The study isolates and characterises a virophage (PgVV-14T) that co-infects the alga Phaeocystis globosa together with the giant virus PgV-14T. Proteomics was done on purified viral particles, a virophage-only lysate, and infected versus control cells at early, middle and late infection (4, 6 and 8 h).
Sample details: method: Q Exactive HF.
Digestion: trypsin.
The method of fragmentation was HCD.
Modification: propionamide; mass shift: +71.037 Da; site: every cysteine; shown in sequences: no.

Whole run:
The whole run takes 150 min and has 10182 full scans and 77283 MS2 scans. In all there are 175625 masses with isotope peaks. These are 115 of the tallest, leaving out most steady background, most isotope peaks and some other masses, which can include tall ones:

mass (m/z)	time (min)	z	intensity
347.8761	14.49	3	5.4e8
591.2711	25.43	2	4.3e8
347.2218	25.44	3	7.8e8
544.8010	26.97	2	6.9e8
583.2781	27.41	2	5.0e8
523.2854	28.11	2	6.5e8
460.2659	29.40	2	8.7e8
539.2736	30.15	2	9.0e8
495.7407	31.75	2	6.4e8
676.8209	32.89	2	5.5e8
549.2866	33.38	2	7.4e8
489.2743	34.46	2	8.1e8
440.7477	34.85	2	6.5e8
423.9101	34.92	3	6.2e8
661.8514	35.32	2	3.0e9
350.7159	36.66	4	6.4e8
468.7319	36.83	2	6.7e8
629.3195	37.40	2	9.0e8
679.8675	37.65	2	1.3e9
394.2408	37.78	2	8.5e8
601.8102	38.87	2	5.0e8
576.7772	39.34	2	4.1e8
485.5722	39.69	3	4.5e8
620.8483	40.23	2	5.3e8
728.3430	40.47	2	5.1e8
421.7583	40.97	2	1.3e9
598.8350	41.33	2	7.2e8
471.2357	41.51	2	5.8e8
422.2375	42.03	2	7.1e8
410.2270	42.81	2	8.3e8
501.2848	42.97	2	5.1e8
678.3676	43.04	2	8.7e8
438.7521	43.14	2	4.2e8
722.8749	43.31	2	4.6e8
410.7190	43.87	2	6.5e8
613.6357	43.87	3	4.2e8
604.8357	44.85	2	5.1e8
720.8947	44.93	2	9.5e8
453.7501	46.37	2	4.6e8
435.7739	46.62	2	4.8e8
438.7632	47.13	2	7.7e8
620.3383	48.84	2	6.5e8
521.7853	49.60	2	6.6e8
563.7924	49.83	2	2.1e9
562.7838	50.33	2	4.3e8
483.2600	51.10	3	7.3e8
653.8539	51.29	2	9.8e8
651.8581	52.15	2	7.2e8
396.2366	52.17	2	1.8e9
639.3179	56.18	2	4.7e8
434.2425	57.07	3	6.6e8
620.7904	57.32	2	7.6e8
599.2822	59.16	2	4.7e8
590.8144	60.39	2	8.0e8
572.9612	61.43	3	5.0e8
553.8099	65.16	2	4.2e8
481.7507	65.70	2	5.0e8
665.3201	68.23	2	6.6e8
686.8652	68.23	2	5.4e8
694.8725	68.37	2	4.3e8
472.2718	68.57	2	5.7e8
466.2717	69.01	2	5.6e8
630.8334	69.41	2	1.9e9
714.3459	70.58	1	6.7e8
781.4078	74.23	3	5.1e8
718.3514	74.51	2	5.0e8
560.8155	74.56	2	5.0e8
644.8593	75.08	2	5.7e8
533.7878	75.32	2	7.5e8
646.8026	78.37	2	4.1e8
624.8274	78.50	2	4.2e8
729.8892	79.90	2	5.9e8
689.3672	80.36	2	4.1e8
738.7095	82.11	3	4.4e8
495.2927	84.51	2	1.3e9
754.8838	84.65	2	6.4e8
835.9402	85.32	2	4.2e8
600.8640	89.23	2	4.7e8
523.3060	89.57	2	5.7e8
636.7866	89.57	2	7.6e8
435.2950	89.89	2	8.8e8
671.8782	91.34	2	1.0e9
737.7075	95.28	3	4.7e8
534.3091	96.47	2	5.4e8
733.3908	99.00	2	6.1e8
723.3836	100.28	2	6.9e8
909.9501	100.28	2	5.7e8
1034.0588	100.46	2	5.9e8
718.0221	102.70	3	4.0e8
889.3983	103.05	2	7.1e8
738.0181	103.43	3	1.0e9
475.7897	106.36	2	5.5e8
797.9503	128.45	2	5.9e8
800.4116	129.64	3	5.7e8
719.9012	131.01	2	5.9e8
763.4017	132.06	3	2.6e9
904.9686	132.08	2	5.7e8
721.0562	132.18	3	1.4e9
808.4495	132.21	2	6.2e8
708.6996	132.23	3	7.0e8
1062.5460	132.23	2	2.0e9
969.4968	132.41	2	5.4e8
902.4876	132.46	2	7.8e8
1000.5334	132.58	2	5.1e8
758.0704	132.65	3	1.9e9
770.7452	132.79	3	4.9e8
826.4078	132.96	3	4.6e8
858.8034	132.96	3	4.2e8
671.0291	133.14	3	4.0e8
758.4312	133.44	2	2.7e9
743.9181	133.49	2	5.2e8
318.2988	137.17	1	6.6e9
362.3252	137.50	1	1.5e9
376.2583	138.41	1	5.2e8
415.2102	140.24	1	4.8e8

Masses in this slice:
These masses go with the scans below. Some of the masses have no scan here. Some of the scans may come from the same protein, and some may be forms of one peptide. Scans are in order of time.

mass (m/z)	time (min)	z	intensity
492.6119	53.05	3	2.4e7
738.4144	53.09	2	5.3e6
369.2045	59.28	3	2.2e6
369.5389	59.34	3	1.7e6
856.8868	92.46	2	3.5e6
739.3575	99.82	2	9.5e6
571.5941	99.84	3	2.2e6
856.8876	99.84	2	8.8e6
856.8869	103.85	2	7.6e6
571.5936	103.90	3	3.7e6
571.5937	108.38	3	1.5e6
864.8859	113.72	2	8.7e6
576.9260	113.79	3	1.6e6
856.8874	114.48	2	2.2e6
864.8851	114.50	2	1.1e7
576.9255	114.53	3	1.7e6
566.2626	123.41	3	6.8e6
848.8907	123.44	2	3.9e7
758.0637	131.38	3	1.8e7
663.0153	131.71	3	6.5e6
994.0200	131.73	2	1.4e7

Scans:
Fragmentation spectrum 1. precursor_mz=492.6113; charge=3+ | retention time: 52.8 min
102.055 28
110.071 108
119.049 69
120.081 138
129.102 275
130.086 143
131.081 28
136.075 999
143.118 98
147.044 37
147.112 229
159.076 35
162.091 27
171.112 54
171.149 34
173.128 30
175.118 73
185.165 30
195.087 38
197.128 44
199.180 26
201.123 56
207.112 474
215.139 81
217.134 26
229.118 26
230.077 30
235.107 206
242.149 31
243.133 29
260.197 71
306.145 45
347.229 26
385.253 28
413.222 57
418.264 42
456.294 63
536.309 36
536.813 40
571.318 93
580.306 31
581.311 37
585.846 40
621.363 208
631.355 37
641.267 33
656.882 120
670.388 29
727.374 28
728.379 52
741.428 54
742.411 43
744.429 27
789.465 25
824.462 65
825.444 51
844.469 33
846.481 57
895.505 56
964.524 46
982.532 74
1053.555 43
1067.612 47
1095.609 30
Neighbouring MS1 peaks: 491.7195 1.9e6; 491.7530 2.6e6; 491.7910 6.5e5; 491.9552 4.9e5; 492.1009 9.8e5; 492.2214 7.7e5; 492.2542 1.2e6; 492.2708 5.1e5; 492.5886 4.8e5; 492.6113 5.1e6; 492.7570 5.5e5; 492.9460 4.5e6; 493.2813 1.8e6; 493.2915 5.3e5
Assignments:
y1 147.112
y2 260.197
y3 347.229
y4 418.264
y8 844.469
y10^2 536.309
y11^2 585.846
y12^2 621.363
y13^2 656.882
b2 235.107
b3 306.145
y1-18 129.102
y1-17 130.086
y4-17^2 201.123
a2 207.112
internal AS-28 131.081
internal AV-28 143.118
internal AS 159.076
internal AV 171.112
internal IE-28 215.139
internal AAV 242.149
internal IE 243.133
imm E 102.055
imm Y 136.075
y10^2 13C 536.813
Match: YAAVARPSIEASIK
Certainty: 99%
From: peptidylprolyl isomerase (PANT1444_LOCUS20519, A0A7S0I4M1, Phaeocystis antarctica)

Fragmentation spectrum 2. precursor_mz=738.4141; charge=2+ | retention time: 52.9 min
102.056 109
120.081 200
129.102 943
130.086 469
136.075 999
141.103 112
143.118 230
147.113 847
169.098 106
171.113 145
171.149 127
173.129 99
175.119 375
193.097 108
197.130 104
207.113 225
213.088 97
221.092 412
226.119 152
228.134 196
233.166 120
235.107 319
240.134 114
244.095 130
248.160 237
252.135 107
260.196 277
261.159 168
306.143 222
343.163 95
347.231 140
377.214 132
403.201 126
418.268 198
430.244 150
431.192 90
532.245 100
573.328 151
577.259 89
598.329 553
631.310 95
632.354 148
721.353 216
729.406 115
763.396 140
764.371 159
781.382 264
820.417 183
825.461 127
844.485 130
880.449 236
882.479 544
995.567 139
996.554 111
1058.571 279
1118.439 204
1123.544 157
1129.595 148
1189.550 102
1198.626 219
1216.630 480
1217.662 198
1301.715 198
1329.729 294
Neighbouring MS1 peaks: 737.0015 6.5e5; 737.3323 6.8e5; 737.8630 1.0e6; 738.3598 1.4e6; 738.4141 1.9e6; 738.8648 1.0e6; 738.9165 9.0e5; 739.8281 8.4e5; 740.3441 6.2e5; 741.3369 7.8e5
The same neutral mass as scan 1, in a different charge state and at about the same time. Recurring here: scan 1's b2, b3, y1, y2, y3, y4 and y8.
Assignments:
y1 147.113
y2 260.196
y3 347.231
y4 418.268
y8 844.485
b2 235.107
b3 306.143
b6 632.354
b7 729.406
b10 1058.571
b11 1129.595
b12 1216.630
b13 1329.729
y1-18 129.102
y1-17 130.086
b12-18 1198.626
a2 207.113
imm E 102.056
imm Y 136.075
Match: YAAVARPSIEASIK
Certainty: 99%
From: peptidylprolyl isomerase (PANT1444_LOCUS20519, A0A7S0I4M1, Phaeocystis antarctica)

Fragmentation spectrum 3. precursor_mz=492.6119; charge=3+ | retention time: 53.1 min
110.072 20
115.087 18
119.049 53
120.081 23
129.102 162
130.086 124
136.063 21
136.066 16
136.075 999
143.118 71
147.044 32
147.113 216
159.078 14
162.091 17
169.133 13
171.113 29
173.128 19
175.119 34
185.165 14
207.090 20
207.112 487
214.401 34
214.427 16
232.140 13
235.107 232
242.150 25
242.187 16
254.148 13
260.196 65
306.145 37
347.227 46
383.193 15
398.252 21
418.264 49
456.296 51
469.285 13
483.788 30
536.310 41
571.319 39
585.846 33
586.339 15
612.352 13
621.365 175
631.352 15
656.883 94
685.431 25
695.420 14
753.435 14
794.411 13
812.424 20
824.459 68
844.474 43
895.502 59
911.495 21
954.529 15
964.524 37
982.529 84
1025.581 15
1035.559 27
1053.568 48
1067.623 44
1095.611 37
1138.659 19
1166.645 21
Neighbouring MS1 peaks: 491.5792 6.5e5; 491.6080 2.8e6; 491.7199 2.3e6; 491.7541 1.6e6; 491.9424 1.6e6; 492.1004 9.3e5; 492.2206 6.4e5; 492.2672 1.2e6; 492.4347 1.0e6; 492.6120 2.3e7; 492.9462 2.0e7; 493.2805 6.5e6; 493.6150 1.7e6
The same neutral mass as scan 2, at another charge and at about the same time. Recurring here: scan 2's b2, b3, y1, y2, y3, y4 and y8.
Assignments:
y1 147.113
y2 260.196
y3 347.227
y4 418.264
y8 844.474
y10^2 536.310
y11^2 585.846
y12^2 621.365
y13^2 656.883
b2 235.107
b3 306.145
y1-18 129.102
y1-17 130.086
y2-18 242.187
y12-18^2 612.352
a2 207.112
internal AV-28 143.118
internal AS 159.078
internal AV 171.113
internal AAV 242.150
internal AVAR 398.252
imm Y 136.075
Match: YAAVARPSIEASIK
Certainty: 99%
From: peptidylprolyl isomerase (PANT1444_LOCUS20519, A0A7S0I4M1, Phaeocystis antarctica)

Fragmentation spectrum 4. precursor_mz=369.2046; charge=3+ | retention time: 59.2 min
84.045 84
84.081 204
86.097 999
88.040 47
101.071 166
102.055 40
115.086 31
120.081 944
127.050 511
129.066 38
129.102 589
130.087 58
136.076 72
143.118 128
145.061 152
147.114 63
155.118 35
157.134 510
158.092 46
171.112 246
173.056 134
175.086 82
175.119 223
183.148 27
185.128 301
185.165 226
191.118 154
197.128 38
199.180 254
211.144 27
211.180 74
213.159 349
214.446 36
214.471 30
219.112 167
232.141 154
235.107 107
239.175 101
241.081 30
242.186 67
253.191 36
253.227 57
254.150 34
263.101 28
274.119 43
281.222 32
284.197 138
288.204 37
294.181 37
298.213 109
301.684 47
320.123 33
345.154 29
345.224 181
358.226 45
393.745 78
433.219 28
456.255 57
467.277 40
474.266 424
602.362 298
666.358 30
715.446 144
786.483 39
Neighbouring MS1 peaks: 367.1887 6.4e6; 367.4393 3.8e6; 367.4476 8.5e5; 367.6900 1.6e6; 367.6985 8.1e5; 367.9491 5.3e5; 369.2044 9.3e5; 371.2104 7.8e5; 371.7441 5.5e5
Assignments:
y1 175.119
y2 232.141
y3 345.224
y4 474.266
y5 602.362
y5^2 301.684
y6 715.446
y6^2 358.226
y7 786.483
y7^2 393.745
y8^2 467.277
b2 173.056
b3 320.123
y1-17 158.092
y4-18 456.255
a2 145.061
internal LG-28 143.118
internal AL-28 157.134
internal LG 171.112
internal AL 185.128
internal FA-28 191.118
internal FA 219.112
internal DF-28 235.107
internal LK 242.186
internal DF 263.101
imm E-18 84.045
imm K-17 84.081
imm L/I 86.097
imm D 88.040
imm E 102.055
imm F 120.081
Match: GDFALKELGR
Certainty: 99%
From: peptidylprolyl isomerase (PANT1444_LOCUS20519, A0A7S0I4M1, Phaeocystis antarctica)

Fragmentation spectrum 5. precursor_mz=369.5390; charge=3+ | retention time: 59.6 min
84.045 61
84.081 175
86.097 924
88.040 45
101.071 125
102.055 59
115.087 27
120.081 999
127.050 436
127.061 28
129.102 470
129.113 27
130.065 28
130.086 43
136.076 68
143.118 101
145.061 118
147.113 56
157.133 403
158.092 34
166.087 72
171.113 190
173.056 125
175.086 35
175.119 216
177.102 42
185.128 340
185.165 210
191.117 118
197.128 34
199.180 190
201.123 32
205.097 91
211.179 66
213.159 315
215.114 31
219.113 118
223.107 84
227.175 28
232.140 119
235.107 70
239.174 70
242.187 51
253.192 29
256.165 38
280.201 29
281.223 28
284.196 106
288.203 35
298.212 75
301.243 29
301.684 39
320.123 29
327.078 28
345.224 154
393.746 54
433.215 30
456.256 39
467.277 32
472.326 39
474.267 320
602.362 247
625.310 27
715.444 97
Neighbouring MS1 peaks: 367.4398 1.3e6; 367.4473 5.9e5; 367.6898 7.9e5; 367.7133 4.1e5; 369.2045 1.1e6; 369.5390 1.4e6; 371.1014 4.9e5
Assignments:
y1 175.119
y2 232.140
y3 345.224
y4 474.267
y5 602.362
y5^2 301.684
y6 715.444
y7^2 393.746
y8^2 467.277
b2 173.056
b3 320.123
y1-17 158.092
y2-17 215.114
y4-18 456.256
a2 145.061
internal LG-28 143.118
internal AL-28 157.133
internal LG 171.113
internal AL 185.128
internal FA-28 191.117
internal FA 219.113
internal LK 242.187
imm E-18 84.045
imm K-17 84.081
imm L/I 86.097
imm D 88.040
imm E 102.055
imm F 120.081
imm R 129.113
Match: GDFALKELGR via the M+1 peak
Certainty: 99%
From: peptidylprolyl isomerase (PANT1444_LOCUS20519, A0A7S0I4M1, Phaeocystis antarctica)

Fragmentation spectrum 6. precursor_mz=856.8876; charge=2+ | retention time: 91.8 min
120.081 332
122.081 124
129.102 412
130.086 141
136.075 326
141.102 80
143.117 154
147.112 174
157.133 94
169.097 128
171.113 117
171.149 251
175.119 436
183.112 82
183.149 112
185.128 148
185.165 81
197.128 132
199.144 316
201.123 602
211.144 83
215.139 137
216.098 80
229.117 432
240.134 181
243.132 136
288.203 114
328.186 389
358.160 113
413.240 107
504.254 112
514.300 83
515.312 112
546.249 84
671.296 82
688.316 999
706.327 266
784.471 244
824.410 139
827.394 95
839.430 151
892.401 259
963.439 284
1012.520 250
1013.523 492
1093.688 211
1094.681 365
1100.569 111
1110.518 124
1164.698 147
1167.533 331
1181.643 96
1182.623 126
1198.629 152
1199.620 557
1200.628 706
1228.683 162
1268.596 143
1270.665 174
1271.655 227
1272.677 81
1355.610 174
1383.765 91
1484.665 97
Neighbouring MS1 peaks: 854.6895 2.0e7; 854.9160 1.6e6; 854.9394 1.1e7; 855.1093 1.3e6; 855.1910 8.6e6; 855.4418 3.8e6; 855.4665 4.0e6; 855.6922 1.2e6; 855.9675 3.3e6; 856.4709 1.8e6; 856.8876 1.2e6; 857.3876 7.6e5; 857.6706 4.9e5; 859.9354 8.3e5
Assignments:
y1 175.119
y5 504.254
y6 706.327
y7 892.401
y8 963.439
y9 1110.518
y10 1167.533
y11 1268.596
y12 1355.610
y13 1484.665
b2 229.117
b3 358.160
b5 546.249
y6-18 688.316
a2 201.123
imm F 120.081
Match: DIESTGFAWW(+15.99)SGNAR
Certainty: 90%
From: Photosystem II CP43 reaction center protein (psbC, G9FIC1, Phaeocystis antarctica)

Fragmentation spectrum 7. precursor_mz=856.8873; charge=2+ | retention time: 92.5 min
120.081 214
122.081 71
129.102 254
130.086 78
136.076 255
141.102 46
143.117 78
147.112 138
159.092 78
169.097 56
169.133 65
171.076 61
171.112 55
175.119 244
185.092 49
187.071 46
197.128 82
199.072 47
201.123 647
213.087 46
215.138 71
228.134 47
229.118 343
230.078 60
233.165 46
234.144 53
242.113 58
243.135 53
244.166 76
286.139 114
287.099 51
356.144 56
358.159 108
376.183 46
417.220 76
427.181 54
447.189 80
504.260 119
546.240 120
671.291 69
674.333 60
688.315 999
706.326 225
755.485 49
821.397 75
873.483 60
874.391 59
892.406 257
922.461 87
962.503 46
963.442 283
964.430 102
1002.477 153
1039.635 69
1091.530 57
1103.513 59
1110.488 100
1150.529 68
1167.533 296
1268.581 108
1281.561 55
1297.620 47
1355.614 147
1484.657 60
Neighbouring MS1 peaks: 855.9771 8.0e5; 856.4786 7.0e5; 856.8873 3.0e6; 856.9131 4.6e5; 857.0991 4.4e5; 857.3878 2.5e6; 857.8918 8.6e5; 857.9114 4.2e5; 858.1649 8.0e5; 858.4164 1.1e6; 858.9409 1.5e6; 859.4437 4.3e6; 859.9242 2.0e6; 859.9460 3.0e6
The same precursor as scan 6. Shared peaks include that scan's y1, y6, y7, y8, y10, y11, y12 and y13.
Assignments:
y1 175.119
y4 417.220
y6 706.326
y7 892.406
y8 963.442
y10 1167.533
y11 1268.581
y12 1355.614
y13 1484.657
b2 229.118
b3 358.159
b5 546.240
y6-18 688.315
y7-18 874.391
b4-18 427.181
a2 201.123
internal IE-28 215.138
internal IE 243.135
imm F 120.081
imm W 159.092
Match: DIESTGFAWW(+15.99)SGNAR
Certainty: 75%
From: Photosystem II CP43 reaction center protein (psbC, G9FIC1, Phaeocystis antarctica), if the peptide is right

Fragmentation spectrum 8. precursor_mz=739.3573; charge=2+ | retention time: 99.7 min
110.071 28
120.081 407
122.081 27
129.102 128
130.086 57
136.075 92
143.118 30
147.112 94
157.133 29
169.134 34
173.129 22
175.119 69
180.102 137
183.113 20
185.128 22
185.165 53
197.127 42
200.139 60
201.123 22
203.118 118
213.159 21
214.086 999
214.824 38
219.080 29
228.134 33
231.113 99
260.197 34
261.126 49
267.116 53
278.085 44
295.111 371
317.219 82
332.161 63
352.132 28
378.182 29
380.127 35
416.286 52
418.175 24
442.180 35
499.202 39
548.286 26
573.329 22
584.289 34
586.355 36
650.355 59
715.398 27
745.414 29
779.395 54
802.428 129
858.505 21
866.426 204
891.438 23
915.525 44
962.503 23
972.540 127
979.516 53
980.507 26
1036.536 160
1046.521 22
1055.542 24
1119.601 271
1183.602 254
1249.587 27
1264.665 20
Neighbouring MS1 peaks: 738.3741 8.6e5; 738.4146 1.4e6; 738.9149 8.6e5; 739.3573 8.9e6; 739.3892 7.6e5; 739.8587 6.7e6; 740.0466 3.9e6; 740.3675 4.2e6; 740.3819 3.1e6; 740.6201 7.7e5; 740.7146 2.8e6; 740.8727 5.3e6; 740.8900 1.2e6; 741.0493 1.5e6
Assignments:
y1 147.112
y2 260.197
y3 317.219
y4 416.286
y6 650.355
y7 779.395
y8 866.426
y9 979.516
y10 1036.536
y11 1183.602
b2 295.111
b3 442.180
b4 499.202
y1-18 129.102
y1-17 130.086
y6-64 586.355
y7-64 715.398
y8-64 802.428
y10-64 972.540
y11-64 1119.601
b2-64 231.113
b3-64 378.182
b5-64 548.286
a2 267.116
internal M(+15.99)FG 352.132
imm F 120.081
Match: FM(+15.99)FGLSESM(+15.99)VGIK
Certainty: 99%
From: peptidylprolyl isomerase (PANT1444_LOCUS20519, A0A7S0I4M1, Phaeocystis antarctica)

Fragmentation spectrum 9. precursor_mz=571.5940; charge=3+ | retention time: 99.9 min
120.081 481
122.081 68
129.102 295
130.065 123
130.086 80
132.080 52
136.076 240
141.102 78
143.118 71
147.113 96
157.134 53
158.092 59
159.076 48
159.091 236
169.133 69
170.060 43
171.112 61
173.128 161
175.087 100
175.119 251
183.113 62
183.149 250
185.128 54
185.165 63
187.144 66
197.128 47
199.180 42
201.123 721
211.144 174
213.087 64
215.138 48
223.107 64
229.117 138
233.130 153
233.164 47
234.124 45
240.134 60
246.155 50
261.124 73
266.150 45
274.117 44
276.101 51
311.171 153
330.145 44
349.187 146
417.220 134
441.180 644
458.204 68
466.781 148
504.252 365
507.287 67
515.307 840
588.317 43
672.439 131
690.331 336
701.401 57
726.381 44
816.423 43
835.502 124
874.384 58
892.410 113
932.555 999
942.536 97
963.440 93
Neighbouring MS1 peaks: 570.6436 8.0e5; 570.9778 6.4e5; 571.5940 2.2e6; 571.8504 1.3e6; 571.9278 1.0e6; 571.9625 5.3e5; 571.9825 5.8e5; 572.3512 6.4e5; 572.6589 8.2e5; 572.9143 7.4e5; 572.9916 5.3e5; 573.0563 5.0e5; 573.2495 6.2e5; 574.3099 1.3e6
The same neutral mass as scan 6, in a different charge state, but 8 min later. A modification may sit on another residue here, which would move the fragments between the two sites. The peaks in common include that scan's b2, y1, y5, y7 and y8.
Assignments:
y1 175.119
y2 246.155
y4 417.220
y5 504.252
y6 690.331
y7 892.410
y8 963.440
b2 229.117
y1-17 158.092
y7-18 874.384
a2 201.123
imm F 120.081
imm W 159.091
Match: DIESTGFAW(+15.99)WSGNAR
Certainty: 75%
From: Photosystem II CP43 reaction center protein (psbC, G9FIC1, Phaeocystis antarctica), if the peptide is right

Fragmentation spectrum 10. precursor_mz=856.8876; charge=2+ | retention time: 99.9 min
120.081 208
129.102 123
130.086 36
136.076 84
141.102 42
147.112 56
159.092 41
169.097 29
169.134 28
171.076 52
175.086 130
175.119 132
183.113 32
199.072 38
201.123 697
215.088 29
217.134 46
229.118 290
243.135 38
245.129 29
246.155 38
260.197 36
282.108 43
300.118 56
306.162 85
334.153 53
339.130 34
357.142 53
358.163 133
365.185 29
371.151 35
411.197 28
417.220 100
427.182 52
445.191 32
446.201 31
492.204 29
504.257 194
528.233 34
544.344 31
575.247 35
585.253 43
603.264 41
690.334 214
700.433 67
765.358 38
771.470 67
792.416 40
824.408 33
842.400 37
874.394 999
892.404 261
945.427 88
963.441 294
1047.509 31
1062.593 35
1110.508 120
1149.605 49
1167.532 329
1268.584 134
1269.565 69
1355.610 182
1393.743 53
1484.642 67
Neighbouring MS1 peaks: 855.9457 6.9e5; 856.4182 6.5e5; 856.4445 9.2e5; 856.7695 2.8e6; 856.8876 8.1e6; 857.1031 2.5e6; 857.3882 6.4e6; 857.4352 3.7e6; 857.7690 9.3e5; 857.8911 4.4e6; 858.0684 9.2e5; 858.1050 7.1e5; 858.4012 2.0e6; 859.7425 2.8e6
Same precursor as scan 6, but 8 min later. A modification may sit on another residue here, which would move the fragments between the two sites. Shared peaks include that scan's y5, y7, y8, y9, y10, y11, y12 and y13.
Assignments:
y1 175.119
y2 246.155
y4 417.220
y5 504.257
y6 690.334
y7 892.404
y8 963.441
y9 1110.508
y10 1167.532
y11 1268.584
y12 1355.610
y13 1484.642
b2 229.118
b3 358.163
b4 445.191
b6 603.264
y7-18 874.394
y8-18 945.427
b4-18 427.182
b5-18 528.233
b6-18 585.253
a2 201.123
internal IE 243.135
imm F 120.081
imm W 159.092
Match: DIESTGFAW(+15.99)WSGNAR
Certainty: 90%
From: Photosystem II CP43 reaction center protein (psbC, G9FIC1, Phaeocystis antarctica)

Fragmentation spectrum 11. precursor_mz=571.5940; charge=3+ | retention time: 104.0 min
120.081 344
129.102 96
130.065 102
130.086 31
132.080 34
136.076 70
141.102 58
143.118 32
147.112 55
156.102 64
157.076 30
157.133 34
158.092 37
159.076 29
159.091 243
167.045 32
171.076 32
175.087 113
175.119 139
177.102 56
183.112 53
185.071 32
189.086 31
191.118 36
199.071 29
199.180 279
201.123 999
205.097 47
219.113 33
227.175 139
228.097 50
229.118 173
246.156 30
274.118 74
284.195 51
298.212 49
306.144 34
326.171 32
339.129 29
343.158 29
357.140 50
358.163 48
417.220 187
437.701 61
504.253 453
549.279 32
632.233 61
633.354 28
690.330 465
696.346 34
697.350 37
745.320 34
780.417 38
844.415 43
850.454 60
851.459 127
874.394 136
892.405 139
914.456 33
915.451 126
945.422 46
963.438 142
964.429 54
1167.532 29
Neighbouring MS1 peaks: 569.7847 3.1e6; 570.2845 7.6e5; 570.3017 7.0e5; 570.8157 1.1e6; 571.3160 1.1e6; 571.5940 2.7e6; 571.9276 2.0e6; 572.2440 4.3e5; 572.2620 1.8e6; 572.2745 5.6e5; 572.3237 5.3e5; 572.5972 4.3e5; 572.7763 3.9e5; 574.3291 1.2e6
The same neutral mass as scan 6, at another charge, but 12 min later. A modification may sit on another residue here, which would move the fragments between the two sites. Recurring here: scan 6's b2, b3, y1, y5, y7, y8 and y10.
Assignments:
y1 175.119
y2 246.156
y4 417.220
y5 504.253
y6 690.330
y7 892.405
y8 963.438
y10 1167.532
b2 229.118
b3 358.163
y1-17 158.092
y7-18 874.394
y7-18^2 437.701
a2 201.123
internal TG 159.076
internal ST-18 171.076
internal GF-28 177.102
internal ST 189.086
internal FA-28 191.118
internal GF 205.097
internal FA 219.113
internal AW(+15.99) 274.118
internal TGF 306.144
imm F 120.081
imm W 159.091
Match: DIESTGFAW(+15.99)WSGNAR
Certainty: 90%
From: Photosystem II CP43 reaction center protein (psbC, G9FIC1, Phaeocystis antarctica)

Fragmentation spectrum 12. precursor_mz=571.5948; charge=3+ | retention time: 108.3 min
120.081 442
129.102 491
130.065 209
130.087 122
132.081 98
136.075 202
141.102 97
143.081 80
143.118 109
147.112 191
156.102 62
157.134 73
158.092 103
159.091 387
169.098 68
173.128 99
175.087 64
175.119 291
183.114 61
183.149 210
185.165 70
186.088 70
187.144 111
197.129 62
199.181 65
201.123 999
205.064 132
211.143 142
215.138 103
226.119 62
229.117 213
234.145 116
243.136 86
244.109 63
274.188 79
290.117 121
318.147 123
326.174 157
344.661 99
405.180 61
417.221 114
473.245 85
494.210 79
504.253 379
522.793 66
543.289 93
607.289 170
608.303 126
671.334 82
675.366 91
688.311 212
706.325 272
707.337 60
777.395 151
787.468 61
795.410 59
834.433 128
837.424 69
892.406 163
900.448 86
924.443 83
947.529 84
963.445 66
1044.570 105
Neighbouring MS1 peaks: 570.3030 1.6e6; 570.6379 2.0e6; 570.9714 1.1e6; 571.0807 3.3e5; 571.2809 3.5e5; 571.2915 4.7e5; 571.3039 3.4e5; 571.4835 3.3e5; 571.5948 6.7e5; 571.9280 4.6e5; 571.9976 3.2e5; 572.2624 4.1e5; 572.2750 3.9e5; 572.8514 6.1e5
The same neutral mass as scan 6, at another charge, but 16 min later. Recurring here: scan 6's b2, y1, y5, y6, y7 and y8.
Assignments:
y1 175.119
y4 417.221
y5 504.253
y6 706.325
y7 892.406
y8 963.445
b2 229.117
y1-17 158.092
y6-18 688.311
y6-18^2 344.661
a2 201.123
internal NA 186.088
internal IE-28 215.138
internal IE 243.136
imm F 120.081
imm W 159.091
Match: DIESTGFAWW(+15.99)SGNAR
Certainty: 75%
From: Photosystem II CP43 reaction center protein (psbC, G9FIC1, Phaeocystis antarctica), if the peptide is right

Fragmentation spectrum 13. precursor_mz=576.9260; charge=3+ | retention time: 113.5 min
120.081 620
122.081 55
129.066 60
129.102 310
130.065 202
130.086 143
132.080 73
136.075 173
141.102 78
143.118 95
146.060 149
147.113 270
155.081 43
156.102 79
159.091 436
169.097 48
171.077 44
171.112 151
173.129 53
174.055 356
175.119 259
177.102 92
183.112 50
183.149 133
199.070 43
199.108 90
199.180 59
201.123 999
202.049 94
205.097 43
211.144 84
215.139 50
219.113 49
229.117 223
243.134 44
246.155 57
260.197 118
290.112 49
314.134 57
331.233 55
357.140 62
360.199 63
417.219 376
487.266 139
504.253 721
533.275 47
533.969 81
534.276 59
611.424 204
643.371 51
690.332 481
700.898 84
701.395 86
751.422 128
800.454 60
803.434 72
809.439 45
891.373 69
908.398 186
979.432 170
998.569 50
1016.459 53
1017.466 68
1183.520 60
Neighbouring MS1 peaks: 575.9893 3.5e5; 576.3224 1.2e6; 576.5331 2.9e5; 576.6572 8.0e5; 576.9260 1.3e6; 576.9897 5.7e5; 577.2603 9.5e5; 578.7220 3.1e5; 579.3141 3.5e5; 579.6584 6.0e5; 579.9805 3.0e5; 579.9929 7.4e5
Relative to scan 6, this peptide measures about 16.00 Da heavier. Shared peaks include that scan's b2, y1 and y5. Shifted by that mass: that scan's y7 to 908.398, y8 to 979.432, y10 to 1183.520.
Assignments:
y1 175.119
y2 246.155
y3 360.199
y4 417.219
y5 504.253
y6 690.332
y7 908.398
y8 979.432
y10 1183.520
b2 229.117
y7-17 891.373
a2 201.123
internal GF-28 177.102
internal GF 205.097
internal IE-28 215.139
internal FA 219.113
internal IE 243.134
internal AW(+31.99) 290.112
imm F 120.081
imm W 159.091
Match: DIESTGFAW(+31.99)WSGNAR
Certainty: 90%
From: Photosystem II CP43 reaction center protein (psbC, G9FIC1, Phaeocystis antarctica)

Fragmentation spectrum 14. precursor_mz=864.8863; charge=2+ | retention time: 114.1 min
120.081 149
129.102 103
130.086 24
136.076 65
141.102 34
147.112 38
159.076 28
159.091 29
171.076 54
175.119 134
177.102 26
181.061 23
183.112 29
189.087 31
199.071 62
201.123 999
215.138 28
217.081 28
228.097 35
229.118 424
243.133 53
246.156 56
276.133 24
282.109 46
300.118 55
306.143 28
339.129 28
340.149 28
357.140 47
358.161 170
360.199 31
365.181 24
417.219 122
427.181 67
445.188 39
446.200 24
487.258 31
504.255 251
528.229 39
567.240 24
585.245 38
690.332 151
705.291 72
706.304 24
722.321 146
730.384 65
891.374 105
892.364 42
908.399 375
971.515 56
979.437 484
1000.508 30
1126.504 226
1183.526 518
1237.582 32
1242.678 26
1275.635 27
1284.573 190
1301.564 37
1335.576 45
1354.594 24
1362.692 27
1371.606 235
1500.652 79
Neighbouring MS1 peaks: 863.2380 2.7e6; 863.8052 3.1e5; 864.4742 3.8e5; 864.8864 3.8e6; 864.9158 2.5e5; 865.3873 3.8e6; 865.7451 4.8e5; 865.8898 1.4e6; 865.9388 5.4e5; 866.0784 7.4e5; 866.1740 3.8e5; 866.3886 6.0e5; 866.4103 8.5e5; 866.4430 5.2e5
Same neutral mass as scan 13, at another charge. A modification may sit on another residue here, which would move the fragments between the two sites. The peaks in common include scan 13's y1, y2, y3, y4, y5, y7, y8 and y10.
Assignments:
y1 175.119
y2 246.156
y3 360.199
y4 417.219
y5 504.255
y6 722.321
y7 908.399
y8 979.437
y9 1126.504
y10 1183.526
y11 1284.573
y12 1371.606
y13 1500.652
b2 229.118
b3 358.161
b4 445.188
y6-17 705.291
y7-17 891.374
b3-18 340.149
b4-18 427.181
b5-18 528.229
b6-18 585.245
a2 201.123
internal TG 159.076
internal ST-18 171.076
internal ST 189.087
internal ES-18 199.071
internal IE-28 215.138
internal ES 217.081
internal IE 243.133
internal GFA 276.133
internal TGF 306.143
imm F 120.081
imm W 159.091
Match: DIESTGFAWW(+31.99)SGNAR
Certainty: 80%
Alternative assignments: DIESTGFAW(+31.99)WSGNAR (10%)
Localization is not certain.
From: Photosystem II CP43 reaction center protein (psbC, G9FIC1, Phaeocystis antarctica)

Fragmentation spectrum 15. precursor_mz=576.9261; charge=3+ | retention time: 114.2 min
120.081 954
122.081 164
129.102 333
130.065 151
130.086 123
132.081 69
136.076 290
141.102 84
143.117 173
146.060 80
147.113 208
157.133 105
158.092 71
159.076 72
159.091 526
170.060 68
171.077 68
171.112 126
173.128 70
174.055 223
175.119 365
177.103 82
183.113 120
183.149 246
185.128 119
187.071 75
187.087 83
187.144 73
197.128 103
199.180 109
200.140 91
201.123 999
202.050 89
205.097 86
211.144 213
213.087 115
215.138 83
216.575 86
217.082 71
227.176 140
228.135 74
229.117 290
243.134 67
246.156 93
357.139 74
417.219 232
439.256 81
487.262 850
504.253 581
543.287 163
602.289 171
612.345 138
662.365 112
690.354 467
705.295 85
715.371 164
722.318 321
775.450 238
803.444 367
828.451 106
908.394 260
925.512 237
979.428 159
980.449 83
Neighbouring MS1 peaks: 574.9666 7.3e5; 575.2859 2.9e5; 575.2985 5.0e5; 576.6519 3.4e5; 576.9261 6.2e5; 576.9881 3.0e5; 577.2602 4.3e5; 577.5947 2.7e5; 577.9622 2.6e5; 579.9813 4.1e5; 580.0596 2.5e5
The same precursor as scan 13. A modification may sit on another residue here, which would move the fragments between the two sites. Recurring here: scan 13's b2, y1, y2, y4, y5, y7 and y8.
Assignments:
y1 175.119
y2 246.156
y4 417.219
y5 504.253
y6 722.318
y7 908.394
y8 979.428
b2 229.117
y1-17 158.092
y6-17 705.295
a2 201.123
imm F 120.081
imm W 159.091
Match: DIESTGFAWW(+31.99)SGNAR
Certainty: 90%
From: Photosystem II CP43 reaction center protein (psbC, G9FIC1, Phaeocystis antarctica)

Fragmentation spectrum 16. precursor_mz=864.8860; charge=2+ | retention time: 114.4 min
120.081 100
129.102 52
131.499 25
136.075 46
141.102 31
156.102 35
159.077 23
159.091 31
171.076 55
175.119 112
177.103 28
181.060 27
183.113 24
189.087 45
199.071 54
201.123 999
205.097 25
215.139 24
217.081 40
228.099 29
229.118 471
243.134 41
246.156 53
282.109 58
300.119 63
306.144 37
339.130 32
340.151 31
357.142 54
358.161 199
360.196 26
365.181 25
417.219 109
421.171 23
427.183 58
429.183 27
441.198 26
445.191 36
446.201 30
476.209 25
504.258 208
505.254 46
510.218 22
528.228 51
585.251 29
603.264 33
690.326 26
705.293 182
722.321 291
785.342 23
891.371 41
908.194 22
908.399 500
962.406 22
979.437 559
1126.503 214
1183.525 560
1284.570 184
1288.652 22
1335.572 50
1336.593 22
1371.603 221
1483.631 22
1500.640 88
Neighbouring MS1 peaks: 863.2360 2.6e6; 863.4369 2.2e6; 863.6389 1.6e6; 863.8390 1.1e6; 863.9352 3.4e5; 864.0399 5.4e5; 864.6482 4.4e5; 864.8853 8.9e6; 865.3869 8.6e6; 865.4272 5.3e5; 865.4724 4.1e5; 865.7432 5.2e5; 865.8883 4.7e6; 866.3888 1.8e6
The same neutral mass as scan 15, at another charge and at about the same time. Recurring here: scan 15's b2, y1, y2, y4, y6, y7 and y8.
Assignments:
y1 175.119
y2 246.156
y3 360.196
y4 417.219
y6 722.321
y7 908.399
y8 979.437
y9 1126.503
y10 1183.525
y11 1284.570
y12 1371.603
y13 1500.640
b2 229.118
b3 358.161
b4 445.191
b6 603.264
y6-17 705.293
y7-17 891.371
y8-17 962.406
b3-18 340.151
b4-18 427.183
b5-18 528.228
b6-18 585.251
a2 201.123
internal TG 159.077
internal ST-18 171.076
internal GF-28 177.103
internal ST 189.087
internal ES-18 199.071
internal GF 205.097
internal IE-28 215.139
internal ES 217.081
internal IE 243.134
internal TGF 306.144
imm F 120.081
imm W 159.091
Match: DIESTGFAWW(+31.99)SGNAR
Certainty: 90%
From: Photosystem II CP43 reaction center protein (psbC, G9FIC1, Phaeocystis antarctica)

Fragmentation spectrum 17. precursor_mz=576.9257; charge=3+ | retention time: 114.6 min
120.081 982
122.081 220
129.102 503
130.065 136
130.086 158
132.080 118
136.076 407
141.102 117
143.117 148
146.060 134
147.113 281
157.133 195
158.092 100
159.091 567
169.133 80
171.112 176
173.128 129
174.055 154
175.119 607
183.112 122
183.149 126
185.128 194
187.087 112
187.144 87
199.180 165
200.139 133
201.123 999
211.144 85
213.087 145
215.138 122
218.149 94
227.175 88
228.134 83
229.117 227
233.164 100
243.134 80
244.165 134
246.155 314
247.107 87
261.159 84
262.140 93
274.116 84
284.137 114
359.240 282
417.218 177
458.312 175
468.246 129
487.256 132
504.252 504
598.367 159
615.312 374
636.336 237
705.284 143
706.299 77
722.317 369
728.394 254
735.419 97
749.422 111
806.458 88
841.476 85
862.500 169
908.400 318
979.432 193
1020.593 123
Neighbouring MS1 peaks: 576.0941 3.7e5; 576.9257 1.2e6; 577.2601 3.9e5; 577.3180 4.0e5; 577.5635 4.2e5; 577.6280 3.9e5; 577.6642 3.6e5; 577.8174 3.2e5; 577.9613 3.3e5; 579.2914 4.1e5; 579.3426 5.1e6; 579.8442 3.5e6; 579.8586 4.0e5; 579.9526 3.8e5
The same precursor as scan 13. A modification may sit on another residue here, which would move the fragments between the two sites. Recurring here: scan 13's b2, y1, y2, y4, y5, y7 and y8.
Assignments:
y1 175.119
y2 246.155
y4 417.218
y5 504.252
y6 722.317
y7 908.400
y8 979.432
b2 229.117
y1-17 158.092
y6-17 705.284
a2 201.123
internal IE-28 215.138
internal IE 243.134
imm F 120.081
imm W 159.091
Match: DIESTGFAWW(+31.99)SGNAR
Certainty: 90%
From: Photosystem II CP43 reaction center protein (psbC, G9FIC1, Phaeocystis antarctica)

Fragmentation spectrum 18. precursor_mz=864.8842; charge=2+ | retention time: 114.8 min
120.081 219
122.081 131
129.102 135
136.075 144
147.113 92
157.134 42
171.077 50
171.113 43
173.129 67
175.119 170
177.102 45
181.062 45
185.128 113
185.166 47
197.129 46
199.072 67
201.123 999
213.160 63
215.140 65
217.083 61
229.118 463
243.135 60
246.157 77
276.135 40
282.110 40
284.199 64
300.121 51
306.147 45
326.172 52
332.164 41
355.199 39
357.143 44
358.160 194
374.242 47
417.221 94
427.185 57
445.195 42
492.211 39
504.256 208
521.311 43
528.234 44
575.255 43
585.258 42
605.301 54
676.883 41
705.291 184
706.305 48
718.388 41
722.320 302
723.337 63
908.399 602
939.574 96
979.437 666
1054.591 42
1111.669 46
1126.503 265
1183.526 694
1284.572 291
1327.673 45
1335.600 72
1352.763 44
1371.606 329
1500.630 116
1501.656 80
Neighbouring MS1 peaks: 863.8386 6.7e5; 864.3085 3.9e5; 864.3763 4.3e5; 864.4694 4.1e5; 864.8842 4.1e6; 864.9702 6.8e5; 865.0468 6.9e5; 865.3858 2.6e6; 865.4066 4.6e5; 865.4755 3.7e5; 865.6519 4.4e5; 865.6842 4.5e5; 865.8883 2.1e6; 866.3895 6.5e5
The same neutral mass as scan 17, at another charge and at about the same time. Shared peaks include that scan's b2, y1, y2, y4, y5, y6, y7 and y8.
Assignments:
y1 175.119
y2 246.157
y4 417.221
y5 504.256
y6 722.320
y7 908.399
y8 979.437
y9 1126.503
y10 1183.526
y11 1284.572
y12 1371.606
b2 229.118
b3 358.160
b4 445.195
y6-17 705.291
b4-18 427.185
b5-18 528.234
b6-18 585.258
a2 201.123
internal ES-18 199.072
internal IE-28 215.140
internal ES 217.083
internal IE 243.135
internal GFA 276.135
imm F 120.081
Match: DIESTGFAWW(+31.99)SGNAR
Certainty: 90%
From: Photosystem II CP43 reaction center protein (psbC, G9FIC1, Phaeocystis antarctica)

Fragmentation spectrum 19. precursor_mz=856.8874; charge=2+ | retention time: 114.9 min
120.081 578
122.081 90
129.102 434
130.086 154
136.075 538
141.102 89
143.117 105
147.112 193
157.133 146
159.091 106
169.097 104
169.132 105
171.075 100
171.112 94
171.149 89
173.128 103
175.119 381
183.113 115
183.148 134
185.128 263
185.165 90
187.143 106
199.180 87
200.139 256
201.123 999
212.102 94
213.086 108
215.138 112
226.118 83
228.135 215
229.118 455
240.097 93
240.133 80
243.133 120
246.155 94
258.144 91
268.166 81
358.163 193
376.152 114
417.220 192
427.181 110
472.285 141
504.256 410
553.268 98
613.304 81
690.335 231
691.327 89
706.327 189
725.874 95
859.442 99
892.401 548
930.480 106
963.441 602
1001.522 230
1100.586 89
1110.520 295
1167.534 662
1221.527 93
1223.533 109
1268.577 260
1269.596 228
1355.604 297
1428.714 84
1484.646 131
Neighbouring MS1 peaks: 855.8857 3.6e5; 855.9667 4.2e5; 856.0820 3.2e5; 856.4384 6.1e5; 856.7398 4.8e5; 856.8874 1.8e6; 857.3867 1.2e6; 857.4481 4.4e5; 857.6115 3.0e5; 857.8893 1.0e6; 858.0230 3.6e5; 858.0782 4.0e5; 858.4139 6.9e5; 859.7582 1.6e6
Assignments:
y1 175.119
y2 246.155
y4 417.220
y5 504.256
y6 706.327
y7 892.401
y8 963.441
y9 1110.520
y10 1167.534
y11 1268.577
y12 1355.604
y13 1484.646
b2 229.118
b3 358.163
b4-18 427.181
a2 201.123
internal IE-28 215.138
internal IE 243.133
imm F 120.081
imm W 159.091
Match: DIESTGFAWW(+15.99)SGNAR
Certainty: 45%
Alternative assignments: DIESTGFAW(+15.99)WSGNAR (25%)
Localization is not certain.
From: Photosystem II CP43 reaction center protein (psbC, G9FIC1, Phaeocystis antarctica), if the peptide is right

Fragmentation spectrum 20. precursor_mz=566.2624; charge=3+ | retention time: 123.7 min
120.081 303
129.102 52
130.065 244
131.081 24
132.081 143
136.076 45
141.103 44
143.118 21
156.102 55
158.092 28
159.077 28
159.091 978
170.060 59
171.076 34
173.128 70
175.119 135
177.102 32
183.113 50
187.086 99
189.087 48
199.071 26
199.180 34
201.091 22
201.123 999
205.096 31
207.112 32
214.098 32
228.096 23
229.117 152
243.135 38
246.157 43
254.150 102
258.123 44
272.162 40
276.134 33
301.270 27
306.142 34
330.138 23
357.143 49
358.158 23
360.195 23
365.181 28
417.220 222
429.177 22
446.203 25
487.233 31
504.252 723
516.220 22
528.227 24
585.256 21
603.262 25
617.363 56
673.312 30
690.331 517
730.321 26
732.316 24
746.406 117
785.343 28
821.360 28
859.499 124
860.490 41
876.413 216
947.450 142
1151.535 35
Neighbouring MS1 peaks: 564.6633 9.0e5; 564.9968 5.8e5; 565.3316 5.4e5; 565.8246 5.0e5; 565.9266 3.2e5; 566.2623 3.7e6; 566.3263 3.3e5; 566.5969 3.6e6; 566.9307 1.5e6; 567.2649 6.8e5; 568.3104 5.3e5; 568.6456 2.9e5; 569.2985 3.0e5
Against scan 11, this peptide measures about 15.99 Da lighter. Shared peaks include that scan's b2, b3, y1, y2, y4, y5 and y6. Shifted by that mass: that scan's y7 to 876.413, y8 to 947.450, y10 to 1151.535.
Assignments:
y1 175.119
y2 246.157
y3 360.195
y4 417.220
y5 504.252
y6 690.331
y7 876.413
y8 947.450
y10 1151.535
b2 229.117
b3 358.158
b6 603.262
b8 821.360
y1-17 158.092
y5-17 487.233
y6-17 673.312
b5-18 528.227
b6-18 585.256
b7-18 732.316
a2 201.123
internal TG-28 131.081
internal TG 159.077
internal ST-18 171.076
internal GF-28 177.102
internal ST 189.087
internal GF 205.096
internal IE 243.135
internal AW 258.123
internal GFA 276.134
internal TGF 306.142
internal SGNA 330.138
imm F 120.081
imm W 159.091
Match: DIESTGFAWWSGNAR
Certainty: 99%
From: Photosystem II CP43 reaction center protein (psbC, G9FIC1, Phaeocystis antarctica)

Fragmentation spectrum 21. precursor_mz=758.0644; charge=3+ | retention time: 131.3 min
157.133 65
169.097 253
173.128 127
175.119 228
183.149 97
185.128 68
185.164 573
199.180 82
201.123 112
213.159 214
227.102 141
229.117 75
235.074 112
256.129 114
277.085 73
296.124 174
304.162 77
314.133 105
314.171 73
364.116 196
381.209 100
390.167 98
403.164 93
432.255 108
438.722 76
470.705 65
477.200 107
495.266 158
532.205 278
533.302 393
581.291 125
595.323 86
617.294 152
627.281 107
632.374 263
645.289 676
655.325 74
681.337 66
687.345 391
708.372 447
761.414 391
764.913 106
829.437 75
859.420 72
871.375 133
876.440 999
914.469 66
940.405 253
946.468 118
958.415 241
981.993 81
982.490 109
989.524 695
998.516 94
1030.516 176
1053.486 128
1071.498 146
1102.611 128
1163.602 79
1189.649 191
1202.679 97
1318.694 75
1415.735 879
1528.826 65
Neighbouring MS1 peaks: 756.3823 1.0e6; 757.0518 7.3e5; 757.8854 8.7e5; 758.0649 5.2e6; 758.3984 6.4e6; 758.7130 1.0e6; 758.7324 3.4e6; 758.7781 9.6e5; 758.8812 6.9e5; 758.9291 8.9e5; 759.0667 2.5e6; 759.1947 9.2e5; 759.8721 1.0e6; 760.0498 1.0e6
Assignments: no assignments
Match: none found

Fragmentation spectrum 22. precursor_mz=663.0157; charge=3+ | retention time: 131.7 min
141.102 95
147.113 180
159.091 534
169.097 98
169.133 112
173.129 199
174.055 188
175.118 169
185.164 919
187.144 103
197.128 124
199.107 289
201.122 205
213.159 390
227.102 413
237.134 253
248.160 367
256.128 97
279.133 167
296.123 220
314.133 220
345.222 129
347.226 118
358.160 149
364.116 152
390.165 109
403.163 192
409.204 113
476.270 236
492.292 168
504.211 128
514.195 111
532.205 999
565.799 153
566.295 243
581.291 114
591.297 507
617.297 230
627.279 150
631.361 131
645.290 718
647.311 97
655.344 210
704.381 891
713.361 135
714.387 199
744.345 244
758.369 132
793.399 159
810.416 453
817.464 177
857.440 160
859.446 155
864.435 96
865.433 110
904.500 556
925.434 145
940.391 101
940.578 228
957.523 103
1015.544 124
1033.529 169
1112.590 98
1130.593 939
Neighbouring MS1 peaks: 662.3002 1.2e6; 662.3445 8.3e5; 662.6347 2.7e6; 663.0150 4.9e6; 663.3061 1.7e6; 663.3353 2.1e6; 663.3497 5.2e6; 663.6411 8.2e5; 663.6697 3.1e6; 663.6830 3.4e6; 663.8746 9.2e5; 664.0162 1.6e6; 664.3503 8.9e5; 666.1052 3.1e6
Assignments: no assignments
Match: unidentified

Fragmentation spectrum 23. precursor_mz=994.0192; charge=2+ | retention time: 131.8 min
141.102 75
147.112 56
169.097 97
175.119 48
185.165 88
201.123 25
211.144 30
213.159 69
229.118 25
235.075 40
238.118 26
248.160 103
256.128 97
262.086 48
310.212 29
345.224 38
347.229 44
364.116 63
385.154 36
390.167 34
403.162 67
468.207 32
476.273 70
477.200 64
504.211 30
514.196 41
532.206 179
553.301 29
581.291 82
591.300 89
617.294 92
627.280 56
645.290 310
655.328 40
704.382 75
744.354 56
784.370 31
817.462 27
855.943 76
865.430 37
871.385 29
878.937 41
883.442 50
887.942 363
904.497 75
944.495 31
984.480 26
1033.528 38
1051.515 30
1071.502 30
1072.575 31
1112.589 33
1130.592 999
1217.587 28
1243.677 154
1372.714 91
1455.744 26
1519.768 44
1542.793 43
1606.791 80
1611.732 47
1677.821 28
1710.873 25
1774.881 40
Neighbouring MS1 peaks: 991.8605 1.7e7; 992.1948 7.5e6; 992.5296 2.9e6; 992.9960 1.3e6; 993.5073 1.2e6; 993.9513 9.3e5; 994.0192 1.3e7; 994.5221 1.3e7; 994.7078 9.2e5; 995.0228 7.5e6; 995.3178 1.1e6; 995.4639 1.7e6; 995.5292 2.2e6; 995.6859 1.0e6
Assignments: no assignments
Match: unassigned

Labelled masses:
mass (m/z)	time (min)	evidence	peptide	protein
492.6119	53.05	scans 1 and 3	YAAVARPSIEASIK	peptidylprolyl isomerase (A0A7S0I4M1)
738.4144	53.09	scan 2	YAAVARPSIEASIK	peptidylprolyl isomerase (A0A7S0I4M1)
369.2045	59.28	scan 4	GDFALKELGR	peptidylprolyl isomerase (A0A7S0I4M1)
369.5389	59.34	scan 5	GDFALKELGR via the M+1 peak	peptidylprolyl isomerase (A0A7S0I4M1)
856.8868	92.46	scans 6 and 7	DIESTGFAWW(+15.99)SGNAR	psbC
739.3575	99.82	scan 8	FM(+15.99)FGLSESM(+15.99)VGIK	peptidylprolyl isomerase (A0A7S0I4M1)
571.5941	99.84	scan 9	DIESTGFAW(+15.99)WSGNAR (uncertain)	psbC, if the peptide is right
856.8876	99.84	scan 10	DIESTGFAW(+15.99)WSGNAR	psbC
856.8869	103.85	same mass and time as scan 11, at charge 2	DIESTGFAW(+15.99)WSGNAR	psbC
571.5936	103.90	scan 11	DIESTGFAW(+15.99)WSGNAR	psbC
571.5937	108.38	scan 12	DIESTGFAWW(+15.99)SGNAR (uncertain)	psbC, if the peptide is right
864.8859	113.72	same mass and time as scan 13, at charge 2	DIESTGFAW(+31.99)WSGNAR	psbC
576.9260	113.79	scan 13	DIESTGFAW(+31.99)WSGNAR	psbC
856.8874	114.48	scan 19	DIESTGFAWW(+15.99)SGNAR (only a guess)	psbC, if the peptide is right
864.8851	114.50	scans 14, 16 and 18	DIESTGFAWW(+31.99)SGNAR	psbC
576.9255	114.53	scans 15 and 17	DIESTGFAWW(+31.99)SGNAR	psbC
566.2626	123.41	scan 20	DIESTGFAWWSGNAR	psbC
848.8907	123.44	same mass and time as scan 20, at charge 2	DIESTGFAWWSGNAR	psbC
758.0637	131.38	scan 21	unlabelled	-
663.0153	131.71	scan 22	unlabelled	-
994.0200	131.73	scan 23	unlabelled	-

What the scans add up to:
- Scans 1, 2, 3, 4, 5 and 8: 3 peptides of peptidylprolyl isomerase (PANT1444_LOCUS20519, A0A7S0I4M1, Phaeocystis antarctica). These scans cover residues 259-271 and 410-433 of its 547 residues.